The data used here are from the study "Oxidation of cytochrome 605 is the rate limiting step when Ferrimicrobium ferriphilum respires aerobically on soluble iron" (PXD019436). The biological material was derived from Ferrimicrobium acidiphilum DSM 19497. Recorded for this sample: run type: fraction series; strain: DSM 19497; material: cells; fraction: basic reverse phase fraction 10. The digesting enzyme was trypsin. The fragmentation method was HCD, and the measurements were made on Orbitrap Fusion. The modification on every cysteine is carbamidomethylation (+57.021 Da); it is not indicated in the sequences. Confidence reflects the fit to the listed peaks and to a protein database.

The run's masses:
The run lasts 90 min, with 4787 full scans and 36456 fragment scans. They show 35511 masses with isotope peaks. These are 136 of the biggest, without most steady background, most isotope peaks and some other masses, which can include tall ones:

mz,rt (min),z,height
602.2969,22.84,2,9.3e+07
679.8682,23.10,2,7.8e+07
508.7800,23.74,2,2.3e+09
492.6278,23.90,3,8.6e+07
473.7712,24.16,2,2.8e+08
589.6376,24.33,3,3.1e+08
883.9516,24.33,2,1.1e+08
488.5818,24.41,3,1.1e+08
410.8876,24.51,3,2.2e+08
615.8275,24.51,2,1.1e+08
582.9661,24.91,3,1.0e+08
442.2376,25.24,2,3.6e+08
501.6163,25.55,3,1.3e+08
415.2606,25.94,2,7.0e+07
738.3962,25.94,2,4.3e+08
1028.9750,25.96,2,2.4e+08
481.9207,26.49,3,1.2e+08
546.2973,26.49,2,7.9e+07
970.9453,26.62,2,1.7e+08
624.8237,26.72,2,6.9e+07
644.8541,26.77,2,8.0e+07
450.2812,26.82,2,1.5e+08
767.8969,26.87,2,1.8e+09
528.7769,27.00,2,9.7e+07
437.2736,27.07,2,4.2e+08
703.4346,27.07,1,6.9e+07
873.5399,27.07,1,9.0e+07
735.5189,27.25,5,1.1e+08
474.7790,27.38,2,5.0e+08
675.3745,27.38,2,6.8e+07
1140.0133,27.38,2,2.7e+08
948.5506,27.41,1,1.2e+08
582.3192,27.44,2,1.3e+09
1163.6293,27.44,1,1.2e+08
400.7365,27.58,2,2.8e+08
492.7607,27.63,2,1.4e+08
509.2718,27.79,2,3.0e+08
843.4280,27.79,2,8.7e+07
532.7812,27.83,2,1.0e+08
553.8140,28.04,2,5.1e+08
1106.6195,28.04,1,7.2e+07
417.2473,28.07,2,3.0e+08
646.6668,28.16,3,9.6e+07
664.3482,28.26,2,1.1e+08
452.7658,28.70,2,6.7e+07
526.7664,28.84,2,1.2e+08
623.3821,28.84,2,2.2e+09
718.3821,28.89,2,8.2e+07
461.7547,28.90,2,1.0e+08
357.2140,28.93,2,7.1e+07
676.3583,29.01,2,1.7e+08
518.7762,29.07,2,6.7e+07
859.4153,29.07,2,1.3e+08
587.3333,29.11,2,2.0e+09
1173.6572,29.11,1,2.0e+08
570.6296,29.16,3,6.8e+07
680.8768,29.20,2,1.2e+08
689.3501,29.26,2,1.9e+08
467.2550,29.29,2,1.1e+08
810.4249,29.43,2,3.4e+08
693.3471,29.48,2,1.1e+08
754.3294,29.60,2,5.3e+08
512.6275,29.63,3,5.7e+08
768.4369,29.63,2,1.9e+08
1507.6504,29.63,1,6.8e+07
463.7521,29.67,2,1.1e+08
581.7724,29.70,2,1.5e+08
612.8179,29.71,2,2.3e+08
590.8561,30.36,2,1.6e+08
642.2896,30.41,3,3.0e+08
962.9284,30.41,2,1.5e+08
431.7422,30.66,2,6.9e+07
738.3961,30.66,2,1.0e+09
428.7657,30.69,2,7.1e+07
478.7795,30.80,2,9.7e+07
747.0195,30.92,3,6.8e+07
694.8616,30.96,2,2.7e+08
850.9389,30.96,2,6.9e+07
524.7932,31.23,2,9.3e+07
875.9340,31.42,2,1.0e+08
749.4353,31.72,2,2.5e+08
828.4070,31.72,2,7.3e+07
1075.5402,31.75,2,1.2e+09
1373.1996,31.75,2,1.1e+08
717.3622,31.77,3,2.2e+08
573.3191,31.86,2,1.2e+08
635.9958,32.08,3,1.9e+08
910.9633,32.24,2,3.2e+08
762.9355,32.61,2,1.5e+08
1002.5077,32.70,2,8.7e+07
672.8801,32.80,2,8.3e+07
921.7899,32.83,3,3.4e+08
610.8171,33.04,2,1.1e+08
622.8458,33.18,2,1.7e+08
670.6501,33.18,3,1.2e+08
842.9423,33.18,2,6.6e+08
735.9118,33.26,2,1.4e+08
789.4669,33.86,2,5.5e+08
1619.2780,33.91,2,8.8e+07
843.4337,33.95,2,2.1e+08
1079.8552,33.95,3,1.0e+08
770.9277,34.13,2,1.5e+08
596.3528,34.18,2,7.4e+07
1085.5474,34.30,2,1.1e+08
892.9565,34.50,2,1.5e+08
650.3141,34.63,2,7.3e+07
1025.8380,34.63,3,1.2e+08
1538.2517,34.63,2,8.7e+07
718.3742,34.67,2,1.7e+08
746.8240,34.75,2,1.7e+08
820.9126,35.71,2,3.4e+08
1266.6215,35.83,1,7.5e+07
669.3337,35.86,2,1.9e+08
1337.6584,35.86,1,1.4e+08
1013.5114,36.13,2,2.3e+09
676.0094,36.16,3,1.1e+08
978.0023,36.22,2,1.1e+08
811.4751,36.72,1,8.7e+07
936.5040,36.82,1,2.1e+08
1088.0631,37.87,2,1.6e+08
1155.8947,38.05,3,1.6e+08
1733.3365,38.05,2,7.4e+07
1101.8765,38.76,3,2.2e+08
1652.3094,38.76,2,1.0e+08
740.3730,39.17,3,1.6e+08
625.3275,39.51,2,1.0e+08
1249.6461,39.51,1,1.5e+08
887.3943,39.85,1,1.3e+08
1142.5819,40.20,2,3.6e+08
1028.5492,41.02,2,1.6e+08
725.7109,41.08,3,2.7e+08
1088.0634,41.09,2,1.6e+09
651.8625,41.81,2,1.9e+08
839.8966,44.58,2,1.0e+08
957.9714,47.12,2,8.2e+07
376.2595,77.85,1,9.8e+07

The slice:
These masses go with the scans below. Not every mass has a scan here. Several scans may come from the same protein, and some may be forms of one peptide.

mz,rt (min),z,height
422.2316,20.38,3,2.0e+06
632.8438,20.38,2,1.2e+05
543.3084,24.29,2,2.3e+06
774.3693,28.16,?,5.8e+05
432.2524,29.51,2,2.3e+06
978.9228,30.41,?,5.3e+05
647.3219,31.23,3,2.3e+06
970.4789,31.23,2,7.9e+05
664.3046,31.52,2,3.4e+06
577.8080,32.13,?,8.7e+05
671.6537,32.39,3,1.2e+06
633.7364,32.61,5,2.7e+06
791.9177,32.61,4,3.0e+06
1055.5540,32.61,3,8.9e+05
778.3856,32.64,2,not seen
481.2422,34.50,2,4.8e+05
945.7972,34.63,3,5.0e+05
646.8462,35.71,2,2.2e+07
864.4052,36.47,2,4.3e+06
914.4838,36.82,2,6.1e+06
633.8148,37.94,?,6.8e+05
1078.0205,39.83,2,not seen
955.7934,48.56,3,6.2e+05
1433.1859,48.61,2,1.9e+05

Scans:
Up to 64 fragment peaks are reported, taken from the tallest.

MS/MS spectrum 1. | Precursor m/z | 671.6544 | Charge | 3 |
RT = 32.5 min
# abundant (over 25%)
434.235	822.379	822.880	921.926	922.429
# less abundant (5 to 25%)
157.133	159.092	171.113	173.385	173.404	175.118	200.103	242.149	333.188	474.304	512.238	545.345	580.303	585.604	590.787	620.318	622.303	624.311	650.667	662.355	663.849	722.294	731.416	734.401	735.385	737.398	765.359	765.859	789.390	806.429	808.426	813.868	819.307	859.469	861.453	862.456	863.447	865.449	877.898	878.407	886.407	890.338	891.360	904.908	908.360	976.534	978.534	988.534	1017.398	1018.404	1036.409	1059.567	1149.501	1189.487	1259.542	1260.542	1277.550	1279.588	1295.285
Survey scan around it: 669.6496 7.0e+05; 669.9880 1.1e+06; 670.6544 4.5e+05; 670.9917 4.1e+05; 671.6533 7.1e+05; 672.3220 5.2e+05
Annotated peaks: y1 at 175.12, y9++ at 590.79, y11++ at 765.36, y12++ at 822.38, y13++ at 886.41, y14++ at 921.93, b2 at 171.11, b3 at 242.15, y12-NH3++ at 813.87, y13-NH3++ at 877.90, imm W at 159.09, y11++ isotope at 765.86, y12++ isotope at 822.88, y13-NH3++ isotope at 878.41, y14++ isotope at 922.43
Best match: AVAQNWYSLDFEERER
Est. probability: 0.90
Protein: Coproheme decarboxylase (FEAC_07300, A0A0D8FWF2)

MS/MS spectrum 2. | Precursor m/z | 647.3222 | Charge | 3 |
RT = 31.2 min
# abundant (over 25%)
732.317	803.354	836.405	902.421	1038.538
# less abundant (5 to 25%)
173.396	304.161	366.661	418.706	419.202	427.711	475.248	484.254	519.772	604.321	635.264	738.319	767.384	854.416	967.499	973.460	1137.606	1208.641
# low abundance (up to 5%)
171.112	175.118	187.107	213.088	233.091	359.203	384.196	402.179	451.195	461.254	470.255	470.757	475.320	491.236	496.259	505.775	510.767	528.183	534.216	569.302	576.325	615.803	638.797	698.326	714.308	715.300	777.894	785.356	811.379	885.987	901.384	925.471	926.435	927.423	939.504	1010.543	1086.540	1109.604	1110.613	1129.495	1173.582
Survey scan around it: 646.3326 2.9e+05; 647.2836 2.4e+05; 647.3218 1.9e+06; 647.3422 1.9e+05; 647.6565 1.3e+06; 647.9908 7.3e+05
Annotated peaks: y1 at 175.12, y2 at 304.16, y4 at 534.22, y5 at 635.26, y6 at 732.32, y6++ at 366.66, y7 at 803.35, y7++ at 402.18, y8 at 902.42, y9 at 973.46, y10 at 1086.54, y11 at 1173.58, b4 at 491.24, b5 at 604.32, b6 at 767.38, b6++ at 384.20, b7 at 854.42, b7++ at 427.71, b8 at 967.50, b8++ at 484.25, b9 at 1038.54, b9++ at 519.77, b10 at 1137.61, b10++ at 569.30, b11 at 1208.64, y6-H2O at 714.31, b7-H2O at 836.41, b7-H2O++ at 418.71, b7-NH3++ at 419.20, b8-H2O++ at 475.25, b9-H2O++ at 510.77, a5 at 576.33, a8 at 939.50, a9 at 1010.54, a10 at 1109.60, int. AV at 171.11, a10 isotope at 1110.61
Best match: RGYNIYSLAVAPTDDER
Est. probability: 0.99
Protein: Acetolactate synthase small subunit (ilvH, A0A0D8FWZ6)

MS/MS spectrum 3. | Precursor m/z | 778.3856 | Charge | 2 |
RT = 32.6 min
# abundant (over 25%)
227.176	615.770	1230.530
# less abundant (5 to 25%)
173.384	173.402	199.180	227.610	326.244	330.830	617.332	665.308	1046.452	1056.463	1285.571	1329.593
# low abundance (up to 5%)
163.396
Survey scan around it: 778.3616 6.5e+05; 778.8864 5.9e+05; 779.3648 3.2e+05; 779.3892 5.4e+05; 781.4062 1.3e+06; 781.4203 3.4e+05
Annotated peaks: y8 at 1046.45, y10 at 1230.53, y10++ at 615.77, y11 at 1329.59, y11++ at 665.31, b2 at 227.18, b3 at 326.24, a2 at 199.18
Best match: ILVPSYEFESSER
Est. probability: 0.90
Protein: 4-hydroxy-tetrahydrodipicolinate synthase (dapA1, A0A0D8FWS0)

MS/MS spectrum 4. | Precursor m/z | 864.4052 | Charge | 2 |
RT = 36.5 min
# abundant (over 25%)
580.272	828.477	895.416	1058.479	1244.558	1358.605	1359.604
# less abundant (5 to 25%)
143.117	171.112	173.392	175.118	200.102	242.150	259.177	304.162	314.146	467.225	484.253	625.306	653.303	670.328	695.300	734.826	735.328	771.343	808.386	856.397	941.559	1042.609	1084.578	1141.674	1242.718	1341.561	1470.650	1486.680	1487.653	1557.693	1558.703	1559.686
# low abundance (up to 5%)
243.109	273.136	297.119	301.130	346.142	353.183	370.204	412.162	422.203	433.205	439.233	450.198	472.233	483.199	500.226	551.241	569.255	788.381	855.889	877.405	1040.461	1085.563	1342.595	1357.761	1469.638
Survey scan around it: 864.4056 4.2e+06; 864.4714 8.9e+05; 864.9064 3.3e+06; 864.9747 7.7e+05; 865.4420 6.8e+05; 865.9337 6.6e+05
Compared with scan 1, the neutral mass is about 285.15 Da lighter. The peaks in common include that scan's b2, b3 and y1.
Annotated peaks: y1 at 175.12, y2 at 304.16, y3 at 433.21, y4 at 580.27, y5 at 695.30, y6 at 808.39, y7 at 895.42, y8 at 1058.48, y9 at 1244.56, y10 at 1358.61, y12 at 1557.69, b2 at 171.11, b3 at 242.15, b4 at 370.20, b5 at 484.25, b6 at 670.33, y7-H2O at 877.41, y8-H2O at 1040.46, y10-NH3 at 1341.56, y11-NH3 at 1469.64, y11-H2O++ at 734.83, y11-NH3++ at 735.33, b4-NH3 at 353.18, b5-NH3 at 467.23, b6-NH3 at 653.30, a2 at 143.12, prec-NH3++ at 855.89, int. AQ at 200.10, int. QN at 243.11, int. NW-CO at 273.14, int. NW at 301.13, int. AQN at 314.15, int. AQNW at 500.23, y10 isotope at 1359.60, y11-NH3 isotope at 1470.65, y12 isotope at 1558.70
Best match: AVAQNWYSLDFEER
Est. probability: 0.99
Protein: Coproheme decarboxylase (FEAC_07300, A0A0D8FWF2)

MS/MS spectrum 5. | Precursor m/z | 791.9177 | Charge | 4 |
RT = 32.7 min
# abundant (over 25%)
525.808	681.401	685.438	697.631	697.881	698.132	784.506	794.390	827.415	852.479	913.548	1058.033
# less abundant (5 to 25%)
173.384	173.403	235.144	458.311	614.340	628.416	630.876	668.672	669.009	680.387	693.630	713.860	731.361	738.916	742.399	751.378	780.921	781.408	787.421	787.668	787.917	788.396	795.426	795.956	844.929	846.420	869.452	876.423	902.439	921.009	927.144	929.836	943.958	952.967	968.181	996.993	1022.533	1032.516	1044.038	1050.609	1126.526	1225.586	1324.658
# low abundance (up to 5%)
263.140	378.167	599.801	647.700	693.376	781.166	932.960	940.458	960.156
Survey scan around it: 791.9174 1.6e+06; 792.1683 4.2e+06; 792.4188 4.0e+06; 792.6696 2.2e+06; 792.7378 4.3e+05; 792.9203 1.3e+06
Annotated peaks: y4 at 458.31, y6 at 628.42, y7 at 685.44, y8 at 784.51, y9 at 913.55, y10 at 1050.61, y10++ at 525.81, y12++ at 630.88, y13++ at 681.40, y14++ at 738.92, y16++ at 852.48, y17++ at 921.01, y17+++ at 614.34, y19+++ at 680.39, y26+++ at 929.84, y26++++ at 697.63, y27+++ at 968.18, y28+++ at 1022.53, b2 at 263.14, b3 at 378.17, b8 at 940.46, b10 at 1126.53, b11 at 1225.59, b12 at 1324.66, b13++ at 731.36, b15++ at 844.93, b16++ at 902.44, b17++ at 952.97, b19++ at 1058.03, b20+++ at 751.38, b21+++ at 794.39, b22+++ at 827.42, b23+++ at 846.42, b17-H2O++ at 943.96, a2 at 235.14, prec-H2O++++ at 787.42, prec-NH3++++ at 787.67, y26++++ isotope at 697.88, y26++++ 2nd isotope at 698.13, prec-NH3++++ isotope at 787.92
Best match: VYDPPRPDGEVVHNIDTPIHEVGGIAVLR
Est. probability: 0.99
Protein: Dihydroxy-acid dehydratase (ilvD, A0A0D8FWM1)

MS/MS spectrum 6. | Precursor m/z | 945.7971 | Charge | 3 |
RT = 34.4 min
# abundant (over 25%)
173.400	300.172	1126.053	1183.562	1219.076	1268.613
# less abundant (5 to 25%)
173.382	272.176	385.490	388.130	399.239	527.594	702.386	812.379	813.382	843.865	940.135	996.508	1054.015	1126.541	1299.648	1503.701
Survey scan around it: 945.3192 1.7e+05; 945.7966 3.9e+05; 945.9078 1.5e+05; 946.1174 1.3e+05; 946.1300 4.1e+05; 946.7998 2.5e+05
Annotated peaks: y16++ at 812.38, y20++ at 996.51, y21++ at 1054.02, y23++ at 1126.05, y24++ at 1183.56, y25++ at 1219.08, y26++ at 1268.61, b2 at 300.17, b3 at 399.24, a2 at 272.18, prec-NH3+++ at 940.14
Best match: WLVAN(+0.98)GSDGLVVTGSTGESGTLSDAERR
Est. probability: 0.85
Also possible: other, probability 0.15
Protein: 4-hydroxy-tetrahydrodipicolinate synthase (dapA1, A0A0D8FWS0)

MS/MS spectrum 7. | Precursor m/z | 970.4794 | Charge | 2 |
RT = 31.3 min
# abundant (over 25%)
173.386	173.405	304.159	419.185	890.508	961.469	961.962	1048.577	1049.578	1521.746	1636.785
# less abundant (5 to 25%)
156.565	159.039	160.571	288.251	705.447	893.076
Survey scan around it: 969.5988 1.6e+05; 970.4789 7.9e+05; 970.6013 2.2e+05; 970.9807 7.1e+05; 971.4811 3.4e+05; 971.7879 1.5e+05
Annotated peaks: y2 at 304.16, y3 at 419.19, b14 at 1521.75, b15 at 1636.79, prec-H2O++ at 961.47, prec-NH3++ at 961.96
Best match: RGYNIYSLAVAPTDDER
Est. probability: 0.60
Also possible: other, probability 0.40
Protein: Acetolactate synthase small subunit (ilvH, A0A0D8FWZ6), if the peptide is right

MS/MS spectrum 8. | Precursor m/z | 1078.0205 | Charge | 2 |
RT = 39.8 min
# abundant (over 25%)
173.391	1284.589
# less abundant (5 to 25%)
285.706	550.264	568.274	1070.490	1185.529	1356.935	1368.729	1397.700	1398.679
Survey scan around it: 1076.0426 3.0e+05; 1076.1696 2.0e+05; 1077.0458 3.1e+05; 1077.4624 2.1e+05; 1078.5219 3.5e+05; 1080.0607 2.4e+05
Annotated peaks: y9 at 1070.49, y10 at 1185.53, y11 at 1284.59, y12 at 1397.70, b7-H2O at 568.27
Best match: AVAGDATTALVDTYDTMNGIR
Est. probability: 0.60
Also possible: other, probability 0.40
Protein: Nicotinate phosphoribosyltransferase (pncB1, A0A0D8FYM0), if the peptide is right

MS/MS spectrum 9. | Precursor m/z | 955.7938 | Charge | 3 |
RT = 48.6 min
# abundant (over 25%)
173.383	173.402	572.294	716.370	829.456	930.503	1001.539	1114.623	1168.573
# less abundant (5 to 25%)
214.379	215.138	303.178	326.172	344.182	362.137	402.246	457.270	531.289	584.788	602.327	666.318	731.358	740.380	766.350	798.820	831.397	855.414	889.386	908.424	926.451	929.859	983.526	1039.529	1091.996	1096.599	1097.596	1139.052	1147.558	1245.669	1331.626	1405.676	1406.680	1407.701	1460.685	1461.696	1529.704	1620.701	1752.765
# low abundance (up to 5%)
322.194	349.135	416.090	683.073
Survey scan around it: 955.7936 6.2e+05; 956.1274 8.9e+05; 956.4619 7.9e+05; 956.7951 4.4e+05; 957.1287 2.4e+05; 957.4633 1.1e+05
Annotated peaks: y3 at 303.18, y4 at 402.25, y5 at 531.29, y6 at 602.33, y7 at 716.37, y8 at 829.46, y9 at 930.50, y10 at 1001.54, y11 at 1114.62, y12 at 1245.67, y13 at 1405.68, y21++ at 1147.56, b2 at 215.14, b3 at 344.18, b4 at 457.27, b5 at 572.29, b7 at 740.38, b8 at 855.41, b9 at 926.45, b10 at 1039.53, b11 at 1168.57, b12 at 1331.63, b13 at 1460.69, b14 at 1620.70, y10-H2O at 983.53, y11-H2O at 1096.60, y11-NH3 at 1097.60, b3-H2O at 326.17, b9-H2O at 908.42, y13 isotope at 1406.68, b13 isotope at 1461.70
Best match: ITEIDPADALEYECMLATINAEVGAR
Est. probability: 0.99
Protein: Acetolactate synthase small subunit (ilvH, A0A0D8FWZ6)

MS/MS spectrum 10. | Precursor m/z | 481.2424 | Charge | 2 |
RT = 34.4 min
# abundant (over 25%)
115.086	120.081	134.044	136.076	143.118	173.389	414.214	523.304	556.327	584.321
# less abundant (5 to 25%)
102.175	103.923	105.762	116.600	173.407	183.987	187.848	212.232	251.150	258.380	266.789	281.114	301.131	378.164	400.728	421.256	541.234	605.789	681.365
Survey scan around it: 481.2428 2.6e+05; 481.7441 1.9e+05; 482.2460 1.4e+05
Annotated peaks: y1 at 134.04, y2 at 281.11, y3 at 378.16, y4 at 541.23, b4 at 421.26, b5 at 584.32, b6 at 681.37, a2 at 143.12, a5 at 556.33, int. IH at 251.15, int. HY at 301.13, int. IHY at 414.21, imm F at 120.08, imm Y at 136.08
Best match: GLIHYPFD
Est. probability: 0.95
Protein: Aspartate-proton symporter (yveA1, A0A0D8FWH4)

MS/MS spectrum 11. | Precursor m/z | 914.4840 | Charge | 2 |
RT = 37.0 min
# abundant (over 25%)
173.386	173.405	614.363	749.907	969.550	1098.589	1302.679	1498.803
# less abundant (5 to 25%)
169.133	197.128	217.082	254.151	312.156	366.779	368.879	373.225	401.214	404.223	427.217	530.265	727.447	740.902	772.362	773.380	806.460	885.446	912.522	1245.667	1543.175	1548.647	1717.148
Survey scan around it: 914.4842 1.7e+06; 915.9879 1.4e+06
Annotated peaks: y3 at 404.22, y5 at 614.36, y6 at 727.45, y8 at 912.52, y9 at 969.55, y10 at 1098.59, y11 at 1245.67, y12 at 1302.68, y14 at 1498.80, y14++ at 749.91, b2 at 217.08, b4 at 427.22, y14-H2O++ at 740.90, b3-H2O at 312.16, int. PV-CO at 169.13, int. PV at 197.13, int. PVG at 254.15, int. PVGFE at 530.27
Best match: DTIPVGFEGGQLPLTQR
Est. probability: 0.99
Protein: Large ribosomal subunit protein uL15 (rplO, A0A0D8FX62)

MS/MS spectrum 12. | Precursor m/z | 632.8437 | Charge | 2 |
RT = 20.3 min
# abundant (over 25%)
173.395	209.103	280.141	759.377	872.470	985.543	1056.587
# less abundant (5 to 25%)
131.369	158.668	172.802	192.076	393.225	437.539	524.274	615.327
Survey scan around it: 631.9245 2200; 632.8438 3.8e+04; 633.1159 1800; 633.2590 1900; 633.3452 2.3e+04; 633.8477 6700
Annotated peaks: y7 at 759.38, y8 at 872.47, y9 at 985.54, y10 at 1056.59, b2 at 209.10, b3 at 280.14, b4 at 393.23, b10++ at 524.27
Best match: AHALLFAEHGAK
Est. probability: 0.90
Protein: Putative short-chain type dehydrogenase/reductase (FEAC_14920, A0A0D8FTW6)

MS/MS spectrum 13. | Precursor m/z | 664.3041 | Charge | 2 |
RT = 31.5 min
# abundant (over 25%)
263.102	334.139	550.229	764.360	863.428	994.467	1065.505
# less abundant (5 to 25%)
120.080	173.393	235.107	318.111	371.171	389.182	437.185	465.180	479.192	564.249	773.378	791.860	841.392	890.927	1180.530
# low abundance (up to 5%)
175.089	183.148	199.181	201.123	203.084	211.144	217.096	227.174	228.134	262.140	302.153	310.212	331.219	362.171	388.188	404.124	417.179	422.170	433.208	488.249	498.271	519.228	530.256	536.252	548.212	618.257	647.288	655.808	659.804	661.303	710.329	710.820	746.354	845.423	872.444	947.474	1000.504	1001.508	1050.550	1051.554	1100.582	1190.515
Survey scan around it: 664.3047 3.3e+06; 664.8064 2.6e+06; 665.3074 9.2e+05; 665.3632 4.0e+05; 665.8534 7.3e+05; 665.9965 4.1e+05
Annotated peaks: y2 at 262.14, y3 at 422.17, y4 at 479.19, y5 at 550.23, y7 at 764.36, y8 at 863.43, y9 at 994.47, y10 at 1065.51, y11 at 1180.53, b2 at 263.10, b3 at 334.14, b4 at 465.18, b5 at 564.25, y7-H2O at 746.35, y8-H2O at 845.42, b6-H2O at 647.29, a2 at 235.11, a4 at 437.19, a5 at 536.25, int. AM-CO at 175.09, int. VT at 201.12, int. AM at 203.08, int. AMV at 302.15, int. DAM at 318.11, int. AGCD at 404.12, int. DAMV at 417.18, imm F at 120.08
Best match: FDAMVTLAGCDK
Est. probability: 0.99
Protein: Dihydroxy-acid dehydratase (ilvD, A0A0D8FWM1)

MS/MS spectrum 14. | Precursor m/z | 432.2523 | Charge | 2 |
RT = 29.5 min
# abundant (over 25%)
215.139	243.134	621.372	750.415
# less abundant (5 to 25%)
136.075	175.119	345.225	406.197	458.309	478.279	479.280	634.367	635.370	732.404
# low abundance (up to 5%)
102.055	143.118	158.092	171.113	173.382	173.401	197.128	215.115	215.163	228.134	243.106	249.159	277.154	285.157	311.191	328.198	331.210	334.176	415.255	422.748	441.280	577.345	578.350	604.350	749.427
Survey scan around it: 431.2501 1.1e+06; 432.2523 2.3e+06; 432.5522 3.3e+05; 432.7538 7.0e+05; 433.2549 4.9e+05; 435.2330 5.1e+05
Annotated peaks: y1 at 175.12, y3 at 345.23, y4 at 458.31, y5 at 621.37, y5++ at 311.19, y6 at 750.42, b2 at 243.13, b3 at 406.20, y1-NH3 at 158.09, y3-NH3 at 328.20, y4-NH3 at 441.28, y5-NH3 at 604.35, y6-H2O at 732.40, a2 at 215.14, int. LG-CO at 143.12, int. LG at 171.11, int. YL-CO at 249.16, int. YL at 277.15, int. YLG at 334.18, imm E at 102.06, imm Y at 136.08
Best match: LEYLGLR
Est. probability: 0.99
Protein: Tyrosine-protein phosphatase (iphP1, A0A0D8FT30)

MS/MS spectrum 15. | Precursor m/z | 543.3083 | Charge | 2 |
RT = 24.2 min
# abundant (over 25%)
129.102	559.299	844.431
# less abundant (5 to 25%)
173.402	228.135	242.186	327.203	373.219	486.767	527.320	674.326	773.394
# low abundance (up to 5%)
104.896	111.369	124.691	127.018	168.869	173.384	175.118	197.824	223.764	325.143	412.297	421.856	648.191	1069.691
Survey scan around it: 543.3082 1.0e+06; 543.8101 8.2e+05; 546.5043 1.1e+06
Annotated peaks: y1 at 175.12, y3 at 373.22, y4 at 559.30, y5 at 674.33, y6 at 773.39, y7 at 844.43, y8++ at 486.77, b2 at 242.19, b5 at 527.32
Best match: LKAVDWPTR
Est. probability: 0.99
Protein: Protein translocase subunit SecE (secE, A0A0D8FXI9)

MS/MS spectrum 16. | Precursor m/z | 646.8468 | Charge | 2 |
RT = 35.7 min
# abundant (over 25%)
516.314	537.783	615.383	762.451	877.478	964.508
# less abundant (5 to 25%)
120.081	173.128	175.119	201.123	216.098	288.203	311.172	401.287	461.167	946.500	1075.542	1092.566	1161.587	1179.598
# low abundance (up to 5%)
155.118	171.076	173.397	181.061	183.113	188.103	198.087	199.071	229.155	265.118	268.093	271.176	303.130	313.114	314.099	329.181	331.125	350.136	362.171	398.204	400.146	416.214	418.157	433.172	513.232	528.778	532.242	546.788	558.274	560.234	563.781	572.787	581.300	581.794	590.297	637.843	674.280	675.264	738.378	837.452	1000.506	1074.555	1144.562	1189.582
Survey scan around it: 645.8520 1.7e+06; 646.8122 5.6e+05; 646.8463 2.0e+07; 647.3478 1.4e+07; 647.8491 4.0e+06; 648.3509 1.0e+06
Annotated peaks: y1 at 175.12, y2 at 288.20, y3 at 401.29, y4 at 516.31, y5 at 615.38, y6 at 762.45, y7 at 877.48, y8 at 964.51, y9 at 1092.57, y9++ at 546.79, y10 at 1179.60, b2 at 201.12, b3 at 329.18, b4 at 416.21, y2-NH3 at 271.18, y8-H2O at 946.50, y9-H2O at 1074.56, y9-NH3 at 1075.54, y9-H2O++ at 537.78, y10-H2O at 1161.59, y10-H2O++ at 581.30, y10-NH3++ at 581.79, b2-H2O at 183.11, b3-H2O at 311.17, b4-H2O at 398.20, b5-H2O at 513.23, a2 at 173.13, prec-H2O++ at 637.84, int. SQ-CO at 188.10, int. SQ-H2O at 198.09, int. SQ at 216.10, int. SQS at 303.13, int. QSD-H2O at 313.11, int. QSD at 331.13, int. SDF at 350.14, int. DFV at 362.17, int. SQSD at 418.16, imm F at 120.08
Best match: LSQSDFVDIIR
Est. probability: 0.99
Protein: DUF262 domain-containing protein (FEAC_28740, A0A0D8FQI6)

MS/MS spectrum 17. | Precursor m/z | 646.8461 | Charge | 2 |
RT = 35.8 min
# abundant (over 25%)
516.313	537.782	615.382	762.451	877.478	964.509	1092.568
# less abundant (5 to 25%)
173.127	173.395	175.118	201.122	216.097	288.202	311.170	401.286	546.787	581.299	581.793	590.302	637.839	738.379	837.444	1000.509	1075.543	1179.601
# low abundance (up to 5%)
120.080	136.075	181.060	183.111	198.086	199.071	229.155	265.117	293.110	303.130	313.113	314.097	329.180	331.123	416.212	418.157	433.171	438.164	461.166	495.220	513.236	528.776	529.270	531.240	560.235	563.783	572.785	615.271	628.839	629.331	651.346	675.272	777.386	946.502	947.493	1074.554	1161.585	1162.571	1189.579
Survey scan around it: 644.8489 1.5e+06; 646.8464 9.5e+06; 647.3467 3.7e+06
The same precursor as scan 16 and at about the same time. The peaks in common include that scan's y4, y5, y6, y7, y8, y9, y9++ and y10.
Annotated peaks: y1 at 175.12, y2 at 288.20, y3 at 401.29, y4 at 516.31, y5 at 615.38, y6 at 762.45, y7 at 877.48, y8 at 964.51, y9 at 1092.57, y9++ at 546.79, y10 at 1179.60, y10++ at 590.30, b2 at 201.12, b3 at 329.18, b4 at 416.21, b5 at 531.24, y8-H2O at 946.50, y9-H2O at 1074.55, y9-NH3 at 1075.54, y9-H2O++ at 537.78, y10-H2O at 1161.59, y10-NH3 at 1162.57, y10-H2O++ at 581.30, y10-NH3++ at 581.79, b2-H2O at 183.11, b3-H2O at 311.17, b5-H2O at 513.24, a2 at 173.13, prec-H2O++ at 637.84, int. SQ-H2O at 198.09, int. SQ at 216.10, int. SQS at 303.13, int. QSD-H2O at 313.11, int. QSD at 331.12, int. SQSD at 418.16, imm F at 120.08
Best match: LSQSDFVDIIR
Est. probability: 0.99
Protein: DUF262 domain-containing protein (FEAC_28740, A0A0D8FQI6)
Looks chimeric with: EYYVSFTLDR, 2+, precursor 646.81. Ions: b2 at 293.11, y5 at 651.35, y6 at 738.38, y7 at 837.44, y8 at 1000.51

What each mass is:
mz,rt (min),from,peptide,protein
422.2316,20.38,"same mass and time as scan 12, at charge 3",AHALLFAEHGAK,Putative short-chain type dehydrogenase/reductase (A0A0D8FTW6)
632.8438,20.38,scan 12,AHALLFAEHGAK,Putative short-chain type dehydrogenase/reductase (A0A0D8FTW6)
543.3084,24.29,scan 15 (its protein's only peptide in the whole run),LKAVDWPTR,secE (rests on one peptide)
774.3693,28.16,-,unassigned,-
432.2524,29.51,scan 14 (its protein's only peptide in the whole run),LEYLGLR,iphP1 (rests on one peptide)
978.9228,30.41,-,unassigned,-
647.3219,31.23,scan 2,RGYNIYSLAVAPTDDER,ilvH
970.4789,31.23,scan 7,RGYNIYSLAVAPTDDER (uncertain),"ilvH, if the peptide is right"
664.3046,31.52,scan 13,FDAMVTLAGCDK,ilvD
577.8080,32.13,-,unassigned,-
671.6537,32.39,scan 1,AVAQNWYSLDFEERER,Coproheme decarboxylase (A0A0D8FWF2)
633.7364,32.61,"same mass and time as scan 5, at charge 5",VYDPPRPDGEVVHNIDTPIHEVGGIAVLR,ilvD
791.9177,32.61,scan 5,VYDPPRPDGEVVHNIDTPIHEVGGIAVLR,ilvD
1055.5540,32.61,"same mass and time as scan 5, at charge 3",VYDPPRPDGEVVHNIDTPIHEVGGIAVLR,ilvD
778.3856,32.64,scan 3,ILVPSYEFESSER,dapA1
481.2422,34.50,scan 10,GLIHYPFD,yveA1
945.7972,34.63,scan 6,WLVAN(+0.98)GSDGLVVTGSTGESGTLSDAERR,dapA1
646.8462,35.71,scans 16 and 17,LSQSDFVDIIR,DUF262 domain-containing protein (A0A0D8FQI6)
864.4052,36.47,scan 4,AVAQNWYSLDFEER,Coproheme decarboxylase (A0A0D8FWF2)
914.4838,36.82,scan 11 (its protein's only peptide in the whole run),DTIPVGFEGGQLPLTQR,rplO (rests on one peptide)
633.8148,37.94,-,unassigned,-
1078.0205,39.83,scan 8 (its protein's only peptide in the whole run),AVAGDATTALVDTYDTMNGIR (uncertain),"pncB1, if the peptide is right (rests on one peptide)"
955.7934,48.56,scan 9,ITEIDPADALEYECMLATINAEVGAR,ilvH
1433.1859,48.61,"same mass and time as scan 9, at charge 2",ITEIDPADALEYECMLATINAEVGAR,ilvH

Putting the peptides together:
- Scans 1 and 4: 2 peptides of Coproheme decarboxylase (FEAC_07300, A0A0D8FWF2). These scans cover residues 150-165 of its 249 residues.
- Scans 2 and 9: 2 peptides of Acetolactate synthase small subunit (ilvH, A0A0D8FWZ6). These scans cover residues 46-62 and 93-118 of its 190 residues. Scan 7 may belong here too.
- Scans 3 and 6: 2 peptides of 4-hydroxy-tetrahydrodipicolinate synthase (dapA1, A0A0D8FWS0). These scans cover residues 33-60 and 237-249 of its 306 residues.
- Scans 5 and 13: 2 peptides of Dihydroxy-acid dehydratase (ilvD, A0A0D8FWM1). These scans cover residues 118-129 and 359-387 of its 561 residues.